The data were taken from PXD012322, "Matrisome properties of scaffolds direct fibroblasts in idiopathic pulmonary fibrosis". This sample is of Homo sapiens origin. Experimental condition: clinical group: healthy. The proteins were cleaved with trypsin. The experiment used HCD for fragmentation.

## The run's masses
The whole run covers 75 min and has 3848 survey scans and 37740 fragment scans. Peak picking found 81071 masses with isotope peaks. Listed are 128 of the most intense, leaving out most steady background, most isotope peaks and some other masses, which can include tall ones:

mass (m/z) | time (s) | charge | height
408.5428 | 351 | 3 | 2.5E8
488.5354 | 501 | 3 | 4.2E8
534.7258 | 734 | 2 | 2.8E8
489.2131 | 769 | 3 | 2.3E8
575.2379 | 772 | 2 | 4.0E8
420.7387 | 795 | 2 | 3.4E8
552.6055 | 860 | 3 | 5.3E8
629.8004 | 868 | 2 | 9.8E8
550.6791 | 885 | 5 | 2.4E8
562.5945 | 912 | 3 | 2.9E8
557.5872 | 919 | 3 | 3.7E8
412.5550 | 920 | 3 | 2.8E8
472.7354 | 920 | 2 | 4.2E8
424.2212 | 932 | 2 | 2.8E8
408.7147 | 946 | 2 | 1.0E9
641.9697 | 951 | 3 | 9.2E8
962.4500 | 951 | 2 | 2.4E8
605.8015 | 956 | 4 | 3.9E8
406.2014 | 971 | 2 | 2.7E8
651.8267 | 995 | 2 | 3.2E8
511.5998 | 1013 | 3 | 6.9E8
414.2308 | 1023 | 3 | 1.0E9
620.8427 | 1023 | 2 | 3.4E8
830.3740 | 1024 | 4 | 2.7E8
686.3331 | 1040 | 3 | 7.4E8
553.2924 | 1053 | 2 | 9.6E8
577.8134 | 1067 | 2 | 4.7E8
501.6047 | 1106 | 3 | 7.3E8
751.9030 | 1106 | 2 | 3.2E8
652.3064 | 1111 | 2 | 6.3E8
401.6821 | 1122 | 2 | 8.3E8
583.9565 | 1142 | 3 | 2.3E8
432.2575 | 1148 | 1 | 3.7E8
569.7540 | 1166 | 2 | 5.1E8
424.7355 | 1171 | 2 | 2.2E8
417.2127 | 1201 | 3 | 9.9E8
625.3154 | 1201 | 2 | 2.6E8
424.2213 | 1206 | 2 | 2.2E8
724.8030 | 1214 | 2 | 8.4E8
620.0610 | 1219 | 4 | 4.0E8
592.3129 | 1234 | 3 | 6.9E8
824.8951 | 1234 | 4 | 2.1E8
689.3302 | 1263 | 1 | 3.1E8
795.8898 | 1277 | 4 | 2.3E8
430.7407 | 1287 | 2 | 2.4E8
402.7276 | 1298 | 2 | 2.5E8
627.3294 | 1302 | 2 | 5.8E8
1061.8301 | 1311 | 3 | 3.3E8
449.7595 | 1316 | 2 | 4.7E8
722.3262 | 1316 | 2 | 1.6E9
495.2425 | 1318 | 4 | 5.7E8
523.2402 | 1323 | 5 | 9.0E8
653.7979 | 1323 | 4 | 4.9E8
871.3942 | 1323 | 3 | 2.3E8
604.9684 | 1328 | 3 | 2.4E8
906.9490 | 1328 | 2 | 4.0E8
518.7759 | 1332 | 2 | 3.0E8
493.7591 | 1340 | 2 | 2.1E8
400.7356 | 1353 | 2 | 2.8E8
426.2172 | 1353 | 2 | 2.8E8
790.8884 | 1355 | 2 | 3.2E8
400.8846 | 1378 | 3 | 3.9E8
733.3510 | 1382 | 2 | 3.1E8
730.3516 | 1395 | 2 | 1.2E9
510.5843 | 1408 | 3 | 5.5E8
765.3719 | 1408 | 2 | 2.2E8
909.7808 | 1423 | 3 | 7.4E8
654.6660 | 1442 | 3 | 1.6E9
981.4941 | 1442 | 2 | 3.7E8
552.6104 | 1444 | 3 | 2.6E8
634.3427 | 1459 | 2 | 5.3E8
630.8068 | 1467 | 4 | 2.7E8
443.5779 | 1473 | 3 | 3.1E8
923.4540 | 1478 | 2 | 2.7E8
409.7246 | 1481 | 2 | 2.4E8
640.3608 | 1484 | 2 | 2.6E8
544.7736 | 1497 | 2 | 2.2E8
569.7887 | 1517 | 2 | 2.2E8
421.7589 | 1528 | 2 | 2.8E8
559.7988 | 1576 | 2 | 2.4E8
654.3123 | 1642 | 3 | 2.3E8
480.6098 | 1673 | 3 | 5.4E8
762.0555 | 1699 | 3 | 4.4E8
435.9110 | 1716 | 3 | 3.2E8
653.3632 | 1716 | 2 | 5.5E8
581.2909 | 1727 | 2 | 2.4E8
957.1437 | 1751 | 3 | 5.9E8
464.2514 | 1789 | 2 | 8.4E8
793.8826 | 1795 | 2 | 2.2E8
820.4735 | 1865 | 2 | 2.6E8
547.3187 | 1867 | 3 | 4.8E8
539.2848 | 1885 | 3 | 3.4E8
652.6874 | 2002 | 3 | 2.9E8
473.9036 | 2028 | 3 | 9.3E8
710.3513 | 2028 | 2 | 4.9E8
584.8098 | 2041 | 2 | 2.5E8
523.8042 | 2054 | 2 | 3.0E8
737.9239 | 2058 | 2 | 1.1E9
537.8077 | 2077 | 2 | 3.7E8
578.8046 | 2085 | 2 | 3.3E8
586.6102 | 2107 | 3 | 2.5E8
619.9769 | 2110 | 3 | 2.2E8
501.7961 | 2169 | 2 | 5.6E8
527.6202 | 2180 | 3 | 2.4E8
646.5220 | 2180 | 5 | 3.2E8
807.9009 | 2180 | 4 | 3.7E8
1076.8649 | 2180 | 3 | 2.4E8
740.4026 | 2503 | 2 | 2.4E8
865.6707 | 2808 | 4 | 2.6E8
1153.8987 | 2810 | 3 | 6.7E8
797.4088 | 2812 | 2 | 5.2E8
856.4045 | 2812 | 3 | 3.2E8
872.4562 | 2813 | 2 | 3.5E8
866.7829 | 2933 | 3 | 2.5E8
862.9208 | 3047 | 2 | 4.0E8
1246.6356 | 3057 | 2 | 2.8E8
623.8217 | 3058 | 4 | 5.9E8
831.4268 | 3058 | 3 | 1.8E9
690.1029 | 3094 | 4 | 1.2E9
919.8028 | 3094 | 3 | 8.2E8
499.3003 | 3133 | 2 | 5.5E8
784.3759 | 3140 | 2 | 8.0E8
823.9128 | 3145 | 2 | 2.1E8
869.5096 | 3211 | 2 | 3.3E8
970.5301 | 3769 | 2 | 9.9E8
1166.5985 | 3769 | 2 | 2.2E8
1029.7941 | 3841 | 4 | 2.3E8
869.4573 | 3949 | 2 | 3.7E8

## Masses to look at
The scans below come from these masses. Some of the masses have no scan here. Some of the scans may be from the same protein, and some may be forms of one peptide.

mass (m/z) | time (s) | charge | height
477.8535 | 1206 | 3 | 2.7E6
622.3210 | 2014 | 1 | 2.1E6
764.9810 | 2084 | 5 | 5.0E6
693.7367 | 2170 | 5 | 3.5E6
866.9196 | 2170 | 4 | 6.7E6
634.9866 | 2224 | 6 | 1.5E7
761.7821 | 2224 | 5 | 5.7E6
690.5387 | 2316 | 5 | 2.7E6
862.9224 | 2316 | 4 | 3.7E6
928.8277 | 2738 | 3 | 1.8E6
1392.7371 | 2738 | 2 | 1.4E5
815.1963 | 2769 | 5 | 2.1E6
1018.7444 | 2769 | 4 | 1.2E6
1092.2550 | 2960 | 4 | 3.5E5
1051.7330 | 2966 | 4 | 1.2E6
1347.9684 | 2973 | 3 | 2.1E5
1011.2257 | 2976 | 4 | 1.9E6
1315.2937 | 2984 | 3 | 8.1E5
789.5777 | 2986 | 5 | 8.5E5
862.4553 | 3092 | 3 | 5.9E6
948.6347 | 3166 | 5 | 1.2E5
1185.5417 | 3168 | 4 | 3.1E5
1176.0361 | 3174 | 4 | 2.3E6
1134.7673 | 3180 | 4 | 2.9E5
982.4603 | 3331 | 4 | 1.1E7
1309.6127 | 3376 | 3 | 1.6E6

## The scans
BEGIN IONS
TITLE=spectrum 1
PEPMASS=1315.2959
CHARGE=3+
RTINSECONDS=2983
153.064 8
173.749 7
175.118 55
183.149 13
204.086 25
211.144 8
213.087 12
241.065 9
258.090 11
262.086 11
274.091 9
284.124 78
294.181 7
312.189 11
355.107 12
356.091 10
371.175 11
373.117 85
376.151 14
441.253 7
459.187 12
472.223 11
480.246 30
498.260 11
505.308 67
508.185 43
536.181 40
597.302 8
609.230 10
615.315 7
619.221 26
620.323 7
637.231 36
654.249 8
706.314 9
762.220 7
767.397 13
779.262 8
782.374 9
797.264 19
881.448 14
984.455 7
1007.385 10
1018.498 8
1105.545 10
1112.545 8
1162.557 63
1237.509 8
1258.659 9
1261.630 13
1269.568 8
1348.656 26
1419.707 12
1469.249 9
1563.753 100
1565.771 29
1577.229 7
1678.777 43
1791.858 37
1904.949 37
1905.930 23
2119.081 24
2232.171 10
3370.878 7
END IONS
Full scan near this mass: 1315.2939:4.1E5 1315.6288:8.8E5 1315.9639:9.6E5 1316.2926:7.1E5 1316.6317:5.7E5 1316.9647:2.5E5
Fragment annotation: 175.118 (y1), 505.308 (y4), 767.397 (y6), 881.448 (y7), 1018.498 (y8), 1105.545 (y9), 1162.557 (y10), 1261.630 (y11), 1348.656 (y12), 1419.707 (y13), 1563.753 (y15), 782.374 (y15 2+), 1678.777 (y16), 1791.858 (y17), 1904.949 (y18), 2119.081 (y20), 2232.171 (y21), 1469.249 (y28 2+), 258.090 (b2), 373.117 (b3), 536.181 (b4), 637.231 (b5), 797.264 (b6), 1007.385 (b8), 1565.771 (y30-NH3 2+), 355.107 (b3-H2O), 619.221 (b5-H2O), 1237.509 (b10-H2O), 508.185 (a4), 609.230 (a5), 183.149 (int. PI-CO), 211.144 (int. PI), 213.087 (int. PD), 262.086 (int. TC[Carbamidomethyl]), 284.124 (int. PAD), 294.181 (int. PIT-H2O), 312.189 (int. PIT), 371.175 (int. C[Carbamidomethyl]PI), 376.151 (int. PDY), 472.223 (int. TC[Carbamidomethyl]PI)
Assignment: C[Carbamidomethyl]PDYTC[Carbamidomethyl]PITFSSPADITILLDGSASVGSHNFDTTKR
Match confidence: almost certain
Other possibilities: none
From: Collagen alpha-1(VI) chain (COL6A1, P12109)

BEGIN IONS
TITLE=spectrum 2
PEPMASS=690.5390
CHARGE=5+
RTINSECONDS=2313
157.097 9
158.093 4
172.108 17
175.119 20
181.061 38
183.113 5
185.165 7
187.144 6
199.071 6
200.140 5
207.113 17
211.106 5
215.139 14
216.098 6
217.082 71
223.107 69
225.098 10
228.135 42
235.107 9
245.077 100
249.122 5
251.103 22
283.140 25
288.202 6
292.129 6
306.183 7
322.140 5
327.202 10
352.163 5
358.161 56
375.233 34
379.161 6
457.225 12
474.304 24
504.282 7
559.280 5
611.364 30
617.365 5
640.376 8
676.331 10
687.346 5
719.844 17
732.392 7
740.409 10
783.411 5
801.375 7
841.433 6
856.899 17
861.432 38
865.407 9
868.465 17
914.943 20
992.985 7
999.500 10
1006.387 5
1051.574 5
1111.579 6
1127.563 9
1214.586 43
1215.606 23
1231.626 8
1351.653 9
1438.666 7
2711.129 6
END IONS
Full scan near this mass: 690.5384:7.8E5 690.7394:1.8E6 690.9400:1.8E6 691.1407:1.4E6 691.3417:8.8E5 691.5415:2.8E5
Fragment annotation: 175.119 (y1), 288.202 (y2), 375.233 (y3), 474.304 (y4), 611.364 (y5), 306.183 (y5 2+), 740.409 (y6), 868.465 (y7), 999.500 (y8), 1127.563 (y9), 1214.586 (y10), 1351.653 (y11), 676.331 (y11 2+), 1438.666 (y12), 719.844 (y12 2+), 801.375 (y13 2+), 865.407 (y14 2+), 914.943 (y15 2+), 992.985 (y17 2+), 245.077 (b2), 358.161 (b3), 457.225 (b4), 732.392 (b6), 861.432 (b7), 158.093 (y1-NH3), 856.899 (y14-NH3 2+), 217.082 (a2), 157.097 (int. GV), 200.140 (int. VQ-CO), 207.113 (int. YA-CO), 216.098 (int. QS), 223.107 (int. SY-CO), 225.098 (int. SH), 228.135 (int. VQ), 235.107 (int. YA), 251.103 (int. SY), 283.140 (int. PGQ), 292.129 (int. QY), 322.140 (int. SYA), 327.202 (int. VVQ), 379.161 (int. QSY), 504.282 (int. VKFE)
Assignment: DELVKFEPGQSYAGVVQYSHSQMQEHVSLR
Match confidence: almost certain
Other possibilities: none
From: Collagen alpha-1(VI) chain (COL6A1, P12109)

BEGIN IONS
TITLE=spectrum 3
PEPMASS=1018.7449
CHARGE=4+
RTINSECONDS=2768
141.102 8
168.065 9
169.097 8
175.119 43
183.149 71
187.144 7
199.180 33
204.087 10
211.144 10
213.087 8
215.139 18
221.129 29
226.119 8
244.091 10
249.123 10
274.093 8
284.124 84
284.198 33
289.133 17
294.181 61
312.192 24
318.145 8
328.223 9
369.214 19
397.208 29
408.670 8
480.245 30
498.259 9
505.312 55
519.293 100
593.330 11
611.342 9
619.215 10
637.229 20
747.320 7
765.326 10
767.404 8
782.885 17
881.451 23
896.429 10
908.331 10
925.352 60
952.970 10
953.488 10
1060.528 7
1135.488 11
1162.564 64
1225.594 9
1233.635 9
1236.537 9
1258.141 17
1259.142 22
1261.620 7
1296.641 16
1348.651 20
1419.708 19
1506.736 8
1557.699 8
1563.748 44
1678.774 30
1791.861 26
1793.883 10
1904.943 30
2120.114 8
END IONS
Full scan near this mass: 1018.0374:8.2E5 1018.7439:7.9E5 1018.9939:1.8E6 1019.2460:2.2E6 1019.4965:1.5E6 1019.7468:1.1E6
Against scan 1, this peptide measures about 128.08 Da heavier. Recurring here: scan 1's y10, y11, y12, y13, y15, y16, y17 and y18. Shifted by that mass: that scan's b5 to 765.326 (b6 here), b6 to 925.352 (b7 here), b8 to 1135.488 (b9 here).
Fragment annotation: 175.119 (y1), 505.312 (y4), 767.404 (y6), 881.451 (y7), 1162.564 (y10), 1261.620 (y11), 1348.651 (y12), 1419.708 (y13), 1506.736 (y14), 1563.748 (y15), 1678.774 (y16), 1791.861 (y17), 896.429 (y17 2+), 1904.943 (y18), 952.970 (y18 2+), 1258.141 (y24 2+), 289.133 (b2), 765.326 (b6), 925.352 (b7), 1135.488 (b9), 1236.537 (b10), 747.320 (b6-H2O), 908.331 (b7-NH3), 141.102 (int. PA-CO), 169.097 (int. PA), 183.149 (int. PI-CO), 187.144 (int. IT-CO), 211.144 (int. PI), 213.087 (int. PD), 215.139 (int. IT), 221.129 (int. TF-CO), 249.123 (int. TF), 284.124 (int. PAD), 294.181 (int. PIT-H2O), 312.192 (int. PIT), 328.223 (int. ITI), 397.208 (int. PADI), 498.259 (int. PADIT), 611.342 (int. PADITI), 637.229 (int. PDYTC[Carbamidomethyl])
Assignment: KC[Carbamidomethyl]PDYTC[Carbamidomethyl]PITFSSPADITILLDGSASVGSHNFDTTKR
Match confidence: almost certain
Other possibilities: none
From: Collagen alpha-1(VI) chain (COL6A1, P12109)

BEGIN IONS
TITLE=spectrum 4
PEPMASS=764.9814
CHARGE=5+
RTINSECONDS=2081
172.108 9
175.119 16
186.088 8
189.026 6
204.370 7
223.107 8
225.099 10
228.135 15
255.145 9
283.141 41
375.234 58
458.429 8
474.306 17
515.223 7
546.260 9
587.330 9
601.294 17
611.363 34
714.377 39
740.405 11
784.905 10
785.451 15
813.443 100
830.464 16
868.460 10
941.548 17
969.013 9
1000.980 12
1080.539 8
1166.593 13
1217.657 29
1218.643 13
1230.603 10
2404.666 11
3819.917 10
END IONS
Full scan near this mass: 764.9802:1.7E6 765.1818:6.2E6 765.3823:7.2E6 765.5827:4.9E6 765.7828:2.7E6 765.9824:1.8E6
Against scan 2, this peptide measures about 372.21 Da heavier. The peaks in common include scan 2's y1, y3, y4, y5, y6 and y7.
Fragment annotation: 175.119 (y1), 375.234 (y3), 474.306 (y4), 611.363 (y5), 740.405 (y6), 868.460 (y7), 1230.603 (y10), 1000.980 (y17 2+), 601.294 (b5), 714.377 (b6), 813.443 (b7), 941.548 (b8), 1217.657 (b10), 1166.593 (y10-CH4SO), 784.905 (b14-H2O 2+), 785.451 (a7), 186.088 (int. GQ), 225.099 (int. SH), 228.135 (int. VQ), 283.141 (int. PGQ)
Assignment: LSRDELVKFEPGQSYAGVVQYSHSQM[Oxidation]QEHVSLR
Match confidence: highly likely
Other possibilities: none
From: Collagen alpha-1(VI) chain (COL6A1, P12109)

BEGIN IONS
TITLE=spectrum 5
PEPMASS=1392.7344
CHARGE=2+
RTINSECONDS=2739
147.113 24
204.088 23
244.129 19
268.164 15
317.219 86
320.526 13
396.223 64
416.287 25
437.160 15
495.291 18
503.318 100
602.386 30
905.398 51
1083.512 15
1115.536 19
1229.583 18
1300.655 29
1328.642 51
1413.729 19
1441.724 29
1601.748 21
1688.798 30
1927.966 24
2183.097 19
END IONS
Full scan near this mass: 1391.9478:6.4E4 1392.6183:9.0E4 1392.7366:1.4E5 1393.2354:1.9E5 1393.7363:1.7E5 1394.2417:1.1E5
Fragment annotation: 147.113 (y1), 317.219 (y3), 416.287 (y4), 503.318 (y5), 602.386 (y6), 905.398 (b8), 1115.536 (b10), 1229.583 (b11), 1328.642 (b12), 1441.724 (b13), 1601.748 (b14), 1688.798 (b15), 2183.097 (b20), 1083.512 (b20-NH3 2+), 1300.655 (a12), 1413.729 (a13), 244.129 (int. SVG), 268.164 (int. PGI), 396.223 (int. PGIQ), 495.291 (int. PGIQV)
Assignment: SDTQRDTTPLNVLC[Carbamidomethyl]SPGIQVVSVGIK
Match confidence: highly likely
Other possibilities: none
From: Collagen alpha-1(VI) chain (COL6A1, P12109)

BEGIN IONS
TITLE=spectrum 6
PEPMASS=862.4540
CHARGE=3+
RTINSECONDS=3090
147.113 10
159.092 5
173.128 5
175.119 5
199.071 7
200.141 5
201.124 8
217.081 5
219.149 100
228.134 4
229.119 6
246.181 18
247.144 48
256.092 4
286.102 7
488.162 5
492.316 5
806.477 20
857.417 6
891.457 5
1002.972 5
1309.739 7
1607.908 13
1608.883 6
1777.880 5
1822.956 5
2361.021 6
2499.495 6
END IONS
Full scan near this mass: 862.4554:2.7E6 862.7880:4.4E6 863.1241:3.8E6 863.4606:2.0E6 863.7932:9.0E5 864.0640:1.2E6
Fragment annotation: 147.113 (y1), 246.181 (y2), 173.128 (y3 2+), 492.316 (y4), 806.477 (y7), 247.144 (b2), 219.149 (a2), 199.071 (int. SE-H2O), 200.141 (int. AK), 201.124 (int. SI), 217.081 (int. SE), 229.119 (int. LD)
Assignment: FVLDSSESIGLQNFEIAKDFVVK
Match confidence: highly likely
Other possibilities: none
From: Collagen alpha-1(VI) chain (COL6A1, P12109)

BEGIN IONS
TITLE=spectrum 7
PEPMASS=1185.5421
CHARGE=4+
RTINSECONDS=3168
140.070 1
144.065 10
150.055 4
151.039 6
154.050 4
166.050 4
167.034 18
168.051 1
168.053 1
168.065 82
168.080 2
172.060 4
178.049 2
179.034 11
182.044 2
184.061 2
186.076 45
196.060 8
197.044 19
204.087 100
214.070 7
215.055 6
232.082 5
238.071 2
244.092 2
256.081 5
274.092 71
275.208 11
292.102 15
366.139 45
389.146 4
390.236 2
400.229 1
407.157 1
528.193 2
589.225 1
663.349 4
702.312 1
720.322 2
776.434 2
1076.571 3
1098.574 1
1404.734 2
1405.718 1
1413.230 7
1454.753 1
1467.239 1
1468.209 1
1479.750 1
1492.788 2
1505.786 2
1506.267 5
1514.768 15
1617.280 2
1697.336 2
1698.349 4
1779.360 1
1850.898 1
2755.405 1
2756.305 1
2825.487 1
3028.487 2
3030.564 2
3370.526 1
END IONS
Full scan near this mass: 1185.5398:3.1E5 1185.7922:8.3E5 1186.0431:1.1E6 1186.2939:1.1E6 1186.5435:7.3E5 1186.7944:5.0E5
Fragment annotation: 275.208 (y2), 390.236 (y3), 663.349 (y5), 776.434 (y6), 1076.571 (y9), 244.092 (b2), 407.157 (b3), 720.322 (b6), 1850.898 (b16), 389.146 (b3-H2O), 589.225 (b5-H2O), 702.312 (b6-H2O), 144.065 (HexNAc fragment), 168.065 (HexNAc-2H2O), 186.076 (HexNAc-H2O), 204.087 (HexNAc), 274.092 (NeuAc-H2O), 292.102 (NeuAc), 366.139 (HexHexNAc), 528.193 (Hex2HexNAc), 1413.230 (Y0 2+), 1514.768 (Y1 2+), 1697.336 (Y3 2+), 2825.487 (Y0), 3028.487 (Y1)
Assignment: ENYAELLEDAFLKN[Glycan:HexNAc4Hex5NeuAc1]VTAQIC[Carbamidomethyl]IDKK
Match confidence: highly likely
Other possibilities: none
From: Collagen alpha-1(VI) chain (COL6A1, P12109)

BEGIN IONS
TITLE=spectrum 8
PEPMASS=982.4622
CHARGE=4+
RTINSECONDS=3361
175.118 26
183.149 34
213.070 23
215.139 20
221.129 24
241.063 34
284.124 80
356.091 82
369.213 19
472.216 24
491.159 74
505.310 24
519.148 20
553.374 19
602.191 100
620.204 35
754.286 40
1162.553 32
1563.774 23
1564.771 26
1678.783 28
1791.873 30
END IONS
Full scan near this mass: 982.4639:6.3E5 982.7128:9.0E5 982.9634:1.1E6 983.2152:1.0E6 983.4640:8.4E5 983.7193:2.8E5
Fragment annotation: 175.118 (y1), 505.310 (y4), 1162.553 (y10), 1563.774 (y15), 1678.783 (y16), 1791.873 (y17), 241.063 (b2), 356.091 (b3), 519.148 (b4), 620.204 (b5), 602.191 (b5-H2O), 213.070 (a2), 491.159 (a4), 215.139 (int. IT), 284.124 (int. PAD), 1564.771 (y15 13C)
Assignment: C[Pyro-carbamidomethyl]PDYTC[Carbamidomethyl]PITFSSPADITILLDGSASVGSHNFDTTKR
Match confidence: about even
Other possibilities: none
From: Collagen alpha-1(VI) chain (COL6A1, P12109), if the peptide is right

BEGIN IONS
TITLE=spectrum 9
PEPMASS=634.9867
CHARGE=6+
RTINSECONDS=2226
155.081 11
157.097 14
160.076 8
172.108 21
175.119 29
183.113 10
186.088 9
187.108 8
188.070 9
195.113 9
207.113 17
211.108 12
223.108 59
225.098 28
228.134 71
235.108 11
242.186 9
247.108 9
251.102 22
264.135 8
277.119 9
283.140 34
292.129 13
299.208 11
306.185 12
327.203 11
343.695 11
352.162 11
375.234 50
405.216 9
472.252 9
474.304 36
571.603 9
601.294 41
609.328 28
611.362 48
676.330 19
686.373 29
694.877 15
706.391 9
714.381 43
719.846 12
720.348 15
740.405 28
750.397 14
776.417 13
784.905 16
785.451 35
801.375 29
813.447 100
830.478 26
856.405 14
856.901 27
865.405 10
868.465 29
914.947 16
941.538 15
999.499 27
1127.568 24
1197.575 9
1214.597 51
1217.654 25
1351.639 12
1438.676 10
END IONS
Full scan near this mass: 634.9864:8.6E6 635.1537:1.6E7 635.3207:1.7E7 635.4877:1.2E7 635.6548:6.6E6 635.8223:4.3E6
Against scan 4, the neutral mass is about 15.99 Da lighter. The peaks in common include scan 4's b8, b10, y1, y3, y4, y5, y6 and y7. Moved by the same mass: that scan's y10 to 1214.597.
Fragment annotation: 175.119 (y1), 375.234 (y3), 474.304 (y4), 611.362 (y5), 306.185 (y5 2+), 740.405 (y6), 868.465 (y7), 999.499 (y8), 1127.568 (y9), 1214.597 (y10), 1351.639 (y11), 676.330 (y11 2+), 1438.676 (y12), 719.846 (y12 2+), 801.375 (y13 2+), 865.405 (y14 2+), 914.947 (y15 2+), 472.252 (b4), 601.294 (b5), 714.381 (b6), 813.447 (b7), 941.538 (b8), 1217.654 (b10), 609.328 (b10 2+), 686.373 (b12 2+), 750.397 (b13 2+), 1197.575 (y10-NH3), 856.405 (y14-H2O 2+), 856.901 (y14-NH3 2+), 183.113 (b2-H2O), 784.905 (b14-H2O 2+), 785.451 (a7), 155.081 (int. PG), 157.097 (int. GV), 186.088 (int. GQ), 187.108 (int. VS), 207.113 (int. YA-CO), 223.108 (int. SY-CO), 225.098 (int. SH), 228.134 (int. VQ), 235.108 (int. YA), 251.102 (int. SY), 264.135 (int. QY-CO), 277.119 (int. FE), 283.140 (int. PGQ), 292.129 (int. QY), 327.203 (int. VVQ), 405.216 (int. KFE), 720.348 (y12 2+ 13C)
Assignment: LSRDELVKFEPGQSYAGVVQYSHSQMQEHVSLR
Match confidence: almost certain
Other possibilities: none
From: Collagen alpha-1(VI) chain (COL6A1, P12109)

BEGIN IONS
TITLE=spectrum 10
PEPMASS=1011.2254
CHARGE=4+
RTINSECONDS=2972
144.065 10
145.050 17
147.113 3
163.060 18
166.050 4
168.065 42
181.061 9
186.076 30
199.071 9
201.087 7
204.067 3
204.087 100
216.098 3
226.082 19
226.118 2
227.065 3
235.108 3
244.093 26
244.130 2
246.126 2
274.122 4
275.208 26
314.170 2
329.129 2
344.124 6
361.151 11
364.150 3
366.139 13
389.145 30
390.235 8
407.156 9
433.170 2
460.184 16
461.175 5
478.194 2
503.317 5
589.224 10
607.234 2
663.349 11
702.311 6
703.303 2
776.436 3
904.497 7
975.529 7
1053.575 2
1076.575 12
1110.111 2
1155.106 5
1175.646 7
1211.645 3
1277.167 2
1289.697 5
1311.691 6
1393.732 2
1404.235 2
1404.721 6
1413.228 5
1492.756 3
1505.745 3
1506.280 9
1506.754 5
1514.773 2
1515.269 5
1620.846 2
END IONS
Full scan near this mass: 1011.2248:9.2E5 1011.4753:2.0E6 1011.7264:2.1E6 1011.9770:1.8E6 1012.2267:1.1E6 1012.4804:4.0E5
Fragment annotation: 147.113 (y1), 275.208 (y2), 390.235 (y3), 503.317 (y4), 663.349 (y5), 776.436 (y6), 904.497 (y7), 975.529 (y8), 1076.575 (y9), 1175.646 (y10), 1289.697 (y11), 1053.575 (y18 2+), 1110.111 (y19 2+), 244.093 (b2), 407.156 (b3), 478.194 (b4), 607.234 (b5), 226.082 (b2-H2O), 227.065 (b2-NH3), 389.145 (b3-H2O), 460.184 (b4-H2O), 589.224 (b5-H2O), 702.311 (b6-H2O), 216.098 (a2), 144.065 (HexNAc fragment), 168.065 (HexNAc-2H2O), 186.076 (HexNAc-H2O), 204.087 (HexNAc), 366.139 (HexHexNAc), 1413.228 (Y0 2+), 1514.773 (Y1 2+), 201.087 (int. AE), 235.108 (int. YA), 244.130 (int. DK), 246.126 (int. IC[Carbamidomethyl]-CO), 274.122 (int. IC[Carbamidomethyl]), 314.170 (int. AEL), 364.150 (int. YAE), 1515.269 (Y1 2+ 13C)
Assignment: ENYAELLEDAFLKN[Glycan:HexNAc2Hex5]VTAQIC[Carbamidomethyl]IDKK
Match confidence: highly likely
Other possibilities: none
From: Collagen alpha-1(VI) chain (COL6A1, P12109)

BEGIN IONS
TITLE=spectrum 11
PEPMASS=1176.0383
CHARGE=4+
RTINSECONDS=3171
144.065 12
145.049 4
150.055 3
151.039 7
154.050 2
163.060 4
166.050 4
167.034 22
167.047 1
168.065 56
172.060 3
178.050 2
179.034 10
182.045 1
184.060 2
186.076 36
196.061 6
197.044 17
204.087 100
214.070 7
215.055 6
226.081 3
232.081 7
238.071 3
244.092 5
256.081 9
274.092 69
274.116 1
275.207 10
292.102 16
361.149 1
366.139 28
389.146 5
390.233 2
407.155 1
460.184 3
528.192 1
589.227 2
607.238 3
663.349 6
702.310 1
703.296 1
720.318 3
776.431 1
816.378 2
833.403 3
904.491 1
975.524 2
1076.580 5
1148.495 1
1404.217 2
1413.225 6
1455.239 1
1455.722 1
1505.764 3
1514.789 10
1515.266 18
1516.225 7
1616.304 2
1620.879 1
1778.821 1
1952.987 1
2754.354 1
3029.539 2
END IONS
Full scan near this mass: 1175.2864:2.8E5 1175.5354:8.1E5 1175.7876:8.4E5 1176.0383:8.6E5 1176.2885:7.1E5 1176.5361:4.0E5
Fragment annotation: 275.207 (y2), 390.233 (y3), 663.349 (y5), 776.431 (y6), 904.491 (y7), 975.524 (y8), 1076.580 (y9), 244.092 (b2), 407.155 (b3), 607.238 (b5), 720.318 (b6), 833.403 (b7), 226.081 (b2-H2O), 389.146 (b3-H2O), 460.184 (b4-H2O), 589.227 (b5-H2O), 702.310 (b6-H2O), 703.296 (b6-NH3), 816.378 (b7-NH3), 144.065 (HexNAc fragment), 168.065 (HexNAc-2H2O), 186.076 (HexNAc-H2O), 204.087 (HexNAc), 366.139 (HexHexNAc), 528.192 (Hex2HexNAc), 1413.225 (Y0 2+), 1616.304 (Y2 2+)
Assignment: ENYAELLEDAFLKNVTAQIC[Carbamidomethyl]IDKK plus an N-glycan near 1874 Da; its composition is open, taking the precursor as the M+2 isotope peak
Match confidence: highly likely
Other possibilities: none
From: Collagen alpha-1(VI) chain (COL6A1, P12109)

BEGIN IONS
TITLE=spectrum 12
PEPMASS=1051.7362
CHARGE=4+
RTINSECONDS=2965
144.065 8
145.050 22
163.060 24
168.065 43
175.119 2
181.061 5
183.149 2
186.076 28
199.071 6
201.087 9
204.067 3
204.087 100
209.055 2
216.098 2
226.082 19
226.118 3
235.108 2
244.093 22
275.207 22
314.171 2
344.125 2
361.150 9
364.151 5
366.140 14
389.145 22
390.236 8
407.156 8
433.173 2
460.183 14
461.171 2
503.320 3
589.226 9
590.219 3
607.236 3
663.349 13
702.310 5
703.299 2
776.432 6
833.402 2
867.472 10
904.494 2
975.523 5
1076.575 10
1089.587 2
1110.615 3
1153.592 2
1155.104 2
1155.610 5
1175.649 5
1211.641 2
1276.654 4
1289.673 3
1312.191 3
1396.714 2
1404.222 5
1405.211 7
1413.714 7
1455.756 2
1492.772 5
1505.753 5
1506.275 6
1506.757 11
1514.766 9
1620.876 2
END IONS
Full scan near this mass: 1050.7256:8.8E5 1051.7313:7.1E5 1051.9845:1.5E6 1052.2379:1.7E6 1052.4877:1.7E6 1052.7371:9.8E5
Fragment annotation: none made
Assignment: unassigned

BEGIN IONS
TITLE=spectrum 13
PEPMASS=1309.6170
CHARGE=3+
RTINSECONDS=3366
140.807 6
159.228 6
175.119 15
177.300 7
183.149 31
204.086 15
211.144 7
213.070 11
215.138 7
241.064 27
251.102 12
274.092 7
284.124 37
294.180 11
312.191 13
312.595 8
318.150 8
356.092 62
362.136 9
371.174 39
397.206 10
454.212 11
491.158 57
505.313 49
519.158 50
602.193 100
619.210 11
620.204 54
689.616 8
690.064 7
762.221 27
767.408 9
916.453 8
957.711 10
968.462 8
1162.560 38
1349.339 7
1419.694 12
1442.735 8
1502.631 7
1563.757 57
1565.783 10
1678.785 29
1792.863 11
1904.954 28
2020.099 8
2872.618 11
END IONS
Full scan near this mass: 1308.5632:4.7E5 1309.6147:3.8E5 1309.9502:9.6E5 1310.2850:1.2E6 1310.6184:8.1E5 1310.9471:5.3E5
Fragment annotation: 175.119 (y1), 505.313 (y4), 767.408 (y6), 1162.560 (y10), 1419.694 (y13), 1563.757 (y15), 1678.785 (y16), 1904.954 (y18), 241.064 (b2), 356.092 (b3), 519.158 (b4), 620.204 (b5), 1565.783 (y30-NH3 2+), 602.193 (b5-H2O), 762.221 (b6-H2O), 213.070 (a2), 491.158 (a4), 183.149 (int. PI-CO), 211.144 (int. PI), 215.138 (int. IT), 284.124 (int. PAD), 294.180 (int. PIT-H2O), 312.191 (int. PIT), 371.174 (int. C[Carbamidomethyl]PI)
Assignment: C[Pyro-carbamidomethyl]PDYTC[Carbamidomethyl]PITFSSPADITILLDGSASVGSHNFDTTKR
Match confidence: about even
Other possibilities: none
From: Collagen alpha-1(VI) chain (COL6A1, P12109), if the peptide is right

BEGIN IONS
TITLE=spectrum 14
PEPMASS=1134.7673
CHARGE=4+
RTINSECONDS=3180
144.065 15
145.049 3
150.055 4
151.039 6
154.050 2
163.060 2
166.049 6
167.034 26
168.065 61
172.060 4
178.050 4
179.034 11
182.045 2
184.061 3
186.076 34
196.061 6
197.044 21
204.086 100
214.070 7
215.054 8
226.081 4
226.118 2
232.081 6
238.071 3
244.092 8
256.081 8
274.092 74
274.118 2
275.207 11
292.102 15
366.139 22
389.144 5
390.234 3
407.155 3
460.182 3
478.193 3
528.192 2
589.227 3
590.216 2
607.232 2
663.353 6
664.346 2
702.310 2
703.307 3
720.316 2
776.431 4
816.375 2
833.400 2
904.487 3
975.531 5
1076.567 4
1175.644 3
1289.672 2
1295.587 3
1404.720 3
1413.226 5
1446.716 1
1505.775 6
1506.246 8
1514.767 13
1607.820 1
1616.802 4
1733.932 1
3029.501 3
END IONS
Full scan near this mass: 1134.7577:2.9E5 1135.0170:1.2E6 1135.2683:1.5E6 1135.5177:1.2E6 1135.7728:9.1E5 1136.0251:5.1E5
Fragment annotation: 275.207 (y2), 390.234 (y3), 663.353 (y5), 776.431 (y6), 904.487 (y7), 975.531 (y8), 1076.567 (y9), 1175.644 (y10), 1289.672 (y11), 244.092 (b2), 407.155 (b3), 478.193 (b4), 607.232 (b5), 720.316 (b6), 833.400 (b7), 1295.587 (b11), 226.081 (b2-H2O), 389.144 (b3-H2O), 460.182 (b4-H2O), 589.227 (b5-H2O), 590.216 (b5-NH3), 702.310 (b6-H2O), 816.375 (b7-NH3), 144.065 (HexNAc fragment), 168.065 (HexNAc-2H2O), 186.076 (HexNAc-H2O), 204.086 (HexNAc), 274.092 (NeuAc-H2O), 292.102 (NeuAc), 366.139 (HexHexNAc), 528.192 (Hex2HexNAc), 1413.226 (Y0 2+), 1514.767 (Y1 2+)
Assignment: ENYAELLEDAFLKN[Glycan:HexNAc3Hex5NeuAc1]VTAQIC[Carbamidomethyl]IDKK
Match confidence: highly likely
Other possibilities: none
From: Collagen alpha-1(VI) chain (COL6A1, P12109)

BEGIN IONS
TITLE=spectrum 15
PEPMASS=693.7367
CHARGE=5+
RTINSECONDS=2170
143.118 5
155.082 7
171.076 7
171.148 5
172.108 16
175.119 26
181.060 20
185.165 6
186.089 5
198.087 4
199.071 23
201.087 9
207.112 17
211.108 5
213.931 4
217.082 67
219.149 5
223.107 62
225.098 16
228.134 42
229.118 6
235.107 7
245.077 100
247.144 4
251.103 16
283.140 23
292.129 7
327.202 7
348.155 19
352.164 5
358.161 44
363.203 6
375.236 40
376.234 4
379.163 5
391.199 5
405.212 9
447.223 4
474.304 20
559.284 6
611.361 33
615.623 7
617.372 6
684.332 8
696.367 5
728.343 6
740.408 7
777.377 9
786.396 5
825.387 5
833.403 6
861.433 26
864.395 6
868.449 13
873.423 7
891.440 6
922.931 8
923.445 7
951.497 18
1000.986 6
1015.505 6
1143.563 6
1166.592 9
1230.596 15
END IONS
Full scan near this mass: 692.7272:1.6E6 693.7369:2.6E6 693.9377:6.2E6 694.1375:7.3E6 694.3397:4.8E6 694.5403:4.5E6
Against scan 2, the neutral mass is about 15.99 Da heavier. Recurring here: that scan's b3, b7, y1, y3, y4, y5, y6 and y7. Shifted by that mass, divided by the ion's charge: scan 2's y11 2+ to 684.332, y15 2+ to 922.931, y17 2+ to 1000.986.
Fragment annotation: 175.119 (y1), 375.236 (y3), 474.304 (y4), 611.361 (y5), 740.408 (y6), 868.449 (y7), 684.332 (y11 2+), 922.931 (y15 2+), 615.623 (y15 3+), 1000.986 (y17 2+), 245.077 (b2), 358.161 (b3), 861.433 (b7), 1015.505 (b9), 1143.563 (b10), 1230.596 (b11), 951.497 (y8-CH4SO), 1166.592 (y10-CH4SO), 864.395 (y14-H2O 2+), 217.082 (a2), 155.082 (int. PG), 186.089 (int. GQ), 207.112 (int. YA-CO), 223.107 (int. SY-CO), 225.098 (int. SH), 228.134 (int. VQ), 235.107 (int. YA), 251.103 (int. SY), 283.140 (int. PGQ), 292.129 (int. QY), 327.202 (int. VVQ), 379.163 (int. QSY), 391.199 (int. VQY), 405.212 (int. KFE)
Assignment: DELVKFEPGQSYAGVVQYSHSQM[Oxidation]QEHVSLR
Match confidence: almost certain
Other possibilities: none
From: Collagen alpha-1(VI) chain (COL6A1, P12109)

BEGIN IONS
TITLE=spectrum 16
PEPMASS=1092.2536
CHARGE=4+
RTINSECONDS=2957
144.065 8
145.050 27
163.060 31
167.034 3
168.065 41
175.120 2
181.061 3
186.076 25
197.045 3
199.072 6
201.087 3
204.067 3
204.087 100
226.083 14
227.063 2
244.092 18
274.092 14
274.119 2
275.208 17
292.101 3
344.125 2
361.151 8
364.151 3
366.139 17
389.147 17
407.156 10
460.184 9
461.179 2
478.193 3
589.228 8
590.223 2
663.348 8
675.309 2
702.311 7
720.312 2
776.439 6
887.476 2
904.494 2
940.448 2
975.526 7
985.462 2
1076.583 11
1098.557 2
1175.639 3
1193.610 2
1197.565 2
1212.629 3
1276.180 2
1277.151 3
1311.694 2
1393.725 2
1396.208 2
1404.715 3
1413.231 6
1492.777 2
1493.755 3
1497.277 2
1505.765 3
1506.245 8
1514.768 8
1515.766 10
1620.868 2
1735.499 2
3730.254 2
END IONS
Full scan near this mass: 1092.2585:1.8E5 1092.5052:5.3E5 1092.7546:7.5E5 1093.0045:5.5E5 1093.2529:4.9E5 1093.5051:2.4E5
Fragment annotation: 275.208 (y2), 663.348 (y5), 776.439 (y6), 904.494 (y7), 975.526 (y8), 1076.583 (y9), 1175.639 (y10), 244.092 (b2), 407.156 (b3), 478.193 (b4), 720.312 (b6), 887.476 (y7-NH3), 226.083 (b2-H2O), 227.063 (b2-NH3), 389.147 (b3-H2O), 460.184 (b4-H2O), 589.228 (b5-H2O), 702.311 (b6-H2O), 144.065 (HexNAc fragment), 168.065 (HexNAc-2H2O), 186.076 (HexNAc-H2O), 204.087 (HexNAc), 366.139 (HexHexNAc), 1413.231 (Y0 2+), 1514.768 (Y1 2+), 201.087 (int. AE), 364.151 (int. YAE)
Assignment: ENYAELLEDAFLKNVTAQIC[Carbamidomethyl]IDKK with an N-glycan of about 1541 Da, composition not settled
Match confidence: highly likely
Other possibilities: none
From: Collagen alpha-1(VI) chain (COL6A1, P12109)

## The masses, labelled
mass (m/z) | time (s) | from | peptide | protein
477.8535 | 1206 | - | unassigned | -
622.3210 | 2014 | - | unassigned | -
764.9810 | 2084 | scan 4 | LSRDELVKFEPGQSYAGVVQYSHSQM[Oxidation]QEHVSLR | COL6A1
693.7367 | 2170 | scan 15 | DELVKFEPGQSYAGVVQYSHSQM[Oxidation]QEHVSLR | COL6A1
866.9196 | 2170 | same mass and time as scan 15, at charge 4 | DELVKFEPGQSYAGVVQYSHSQM[Oxidation]QEHVSLR | COL6A1
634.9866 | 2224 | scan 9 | LSRDELVKFEPGQSYAGVVQYSHSQMQEHVSLR | COL6A1
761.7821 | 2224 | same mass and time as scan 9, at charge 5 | LSRDELVKFEPGQSYAGVVQYSHSQMQEHVSLR | COL6A1
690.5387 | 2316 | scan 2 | DELVKFEPGQSYAGVVQYSHSQMQEHVSLR | COL6A1
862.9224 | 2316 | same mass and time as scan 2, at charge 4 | DELVKFEPGQSYAGVVQYSHSQMQEHVSLR | COL6A1
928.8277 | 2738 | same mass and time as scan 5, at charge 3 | SDTQRDTTPLNVLC[Carbamidomethyl]SPGIQVVSVGIK | COL6A1
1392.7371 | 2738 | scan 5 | SDTQRDTTPLNVLC[Carbamidomethyl]SPGIQVVSVGIK | COL6A1
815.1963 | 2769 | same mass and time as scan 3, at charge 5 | KC[Carbamidomethyl]PDYTC[Carbamidomethyl]PITFSSPADITILLDGSASVGSHNFDTTKR | COL6A1
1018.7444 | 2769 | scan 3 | KC[Carbamidomethyl]PDYTC[Carbamidomethyl]PITFSSPADITILLDGSASVGSHNFDTTKR | COL6A1
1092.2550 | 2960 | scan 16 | ENYAELLEDAFLKNVTAQIC[Carbamidomethyl]IDKK plus an N-glycan near 1541 Da; its composition is open | COL6A1
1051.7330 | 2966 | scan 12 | unassigned | -
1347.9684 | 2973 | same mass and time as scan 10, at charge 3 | ENYAELLEDAFLKN[Glycan:HexNAc2Hex5]VTAQIC[Carbamidomethyl]IDKK | COL6A1
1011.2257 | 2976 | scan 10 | ENYAELLEDAFLKN[Glycan:HexNAc2Hex5]VTAQIC[Carbamidomethyl]IDKK | COL6A1
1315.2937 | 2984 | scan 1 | C[Carbamidomethyl]PDYTC[Carbamidomethyl]PITFSSPADITILLDGSASVGSHNFDTTKR | COL6A1
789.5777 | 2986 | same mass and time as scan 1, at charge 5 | C[Carbamidomethyl]PDYTC[Carbamidomethyl]PITFSSPADITILLDGSASVGSHNFDTTKR | COL6A1
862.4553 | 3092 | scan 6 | FVLDSSESIGLQNFEIAKDFVVK | COL6A1
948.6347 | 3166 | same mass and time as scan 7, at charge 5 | ENYAELLEDAFLKN[Glycan:HexNAc4Hex5NeuAc1]VTAQIC[Carbamidomethyl]IDKK | COL6A1
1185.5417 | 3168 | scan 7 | ENYAELLEDAFLKN[Glycan:HexNAc4Hex5NeuAc1]VTAQIC[Carbamidomethyl]IDKK | COL6A1
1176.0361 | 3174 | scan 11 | ENYAELLEDAFLKNVTAQIC[Carbamidomethyl]IDKK plus an N-glycan near 1874 Da; its composition is open, taking the precursor as the M+2 isotope peak | COL6A1
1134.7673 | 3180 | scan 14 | ENYAELLEDAFLKN[Glycan:HexNAc3Hex5NeuAc1]VTAQIC[Carbamidomethyl]IDKK | COL6A1
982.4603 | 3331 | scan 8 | C[Pyro-carbamidomethyl]PDYTC[Carbamidomethyl]PITFSSPADITILLDGSASVGSHNFDTTKR (only a guess) | COL6A1, if the peptide is right
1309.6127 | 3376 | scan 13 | C[Pyro-carbamidomethyl]PDYTC[Carbamidomethyl]PITFSSPADITILLDGSASVGSHNFDTTKR (only a guess) | COL6A1, if the peptide is right

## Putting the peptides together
- Scans 1, 2, 3, 4, 5, 6, 7, 9, 10, 11, 14, 15 and 16: 7 peptides of Collagen alpha-1(VI) chain (COL6A1, P12109). These scans cover residues 618-640, 645-677, 732-757 and 791-850 of its 1028 residues. Scans 8 and 13 may belong here too.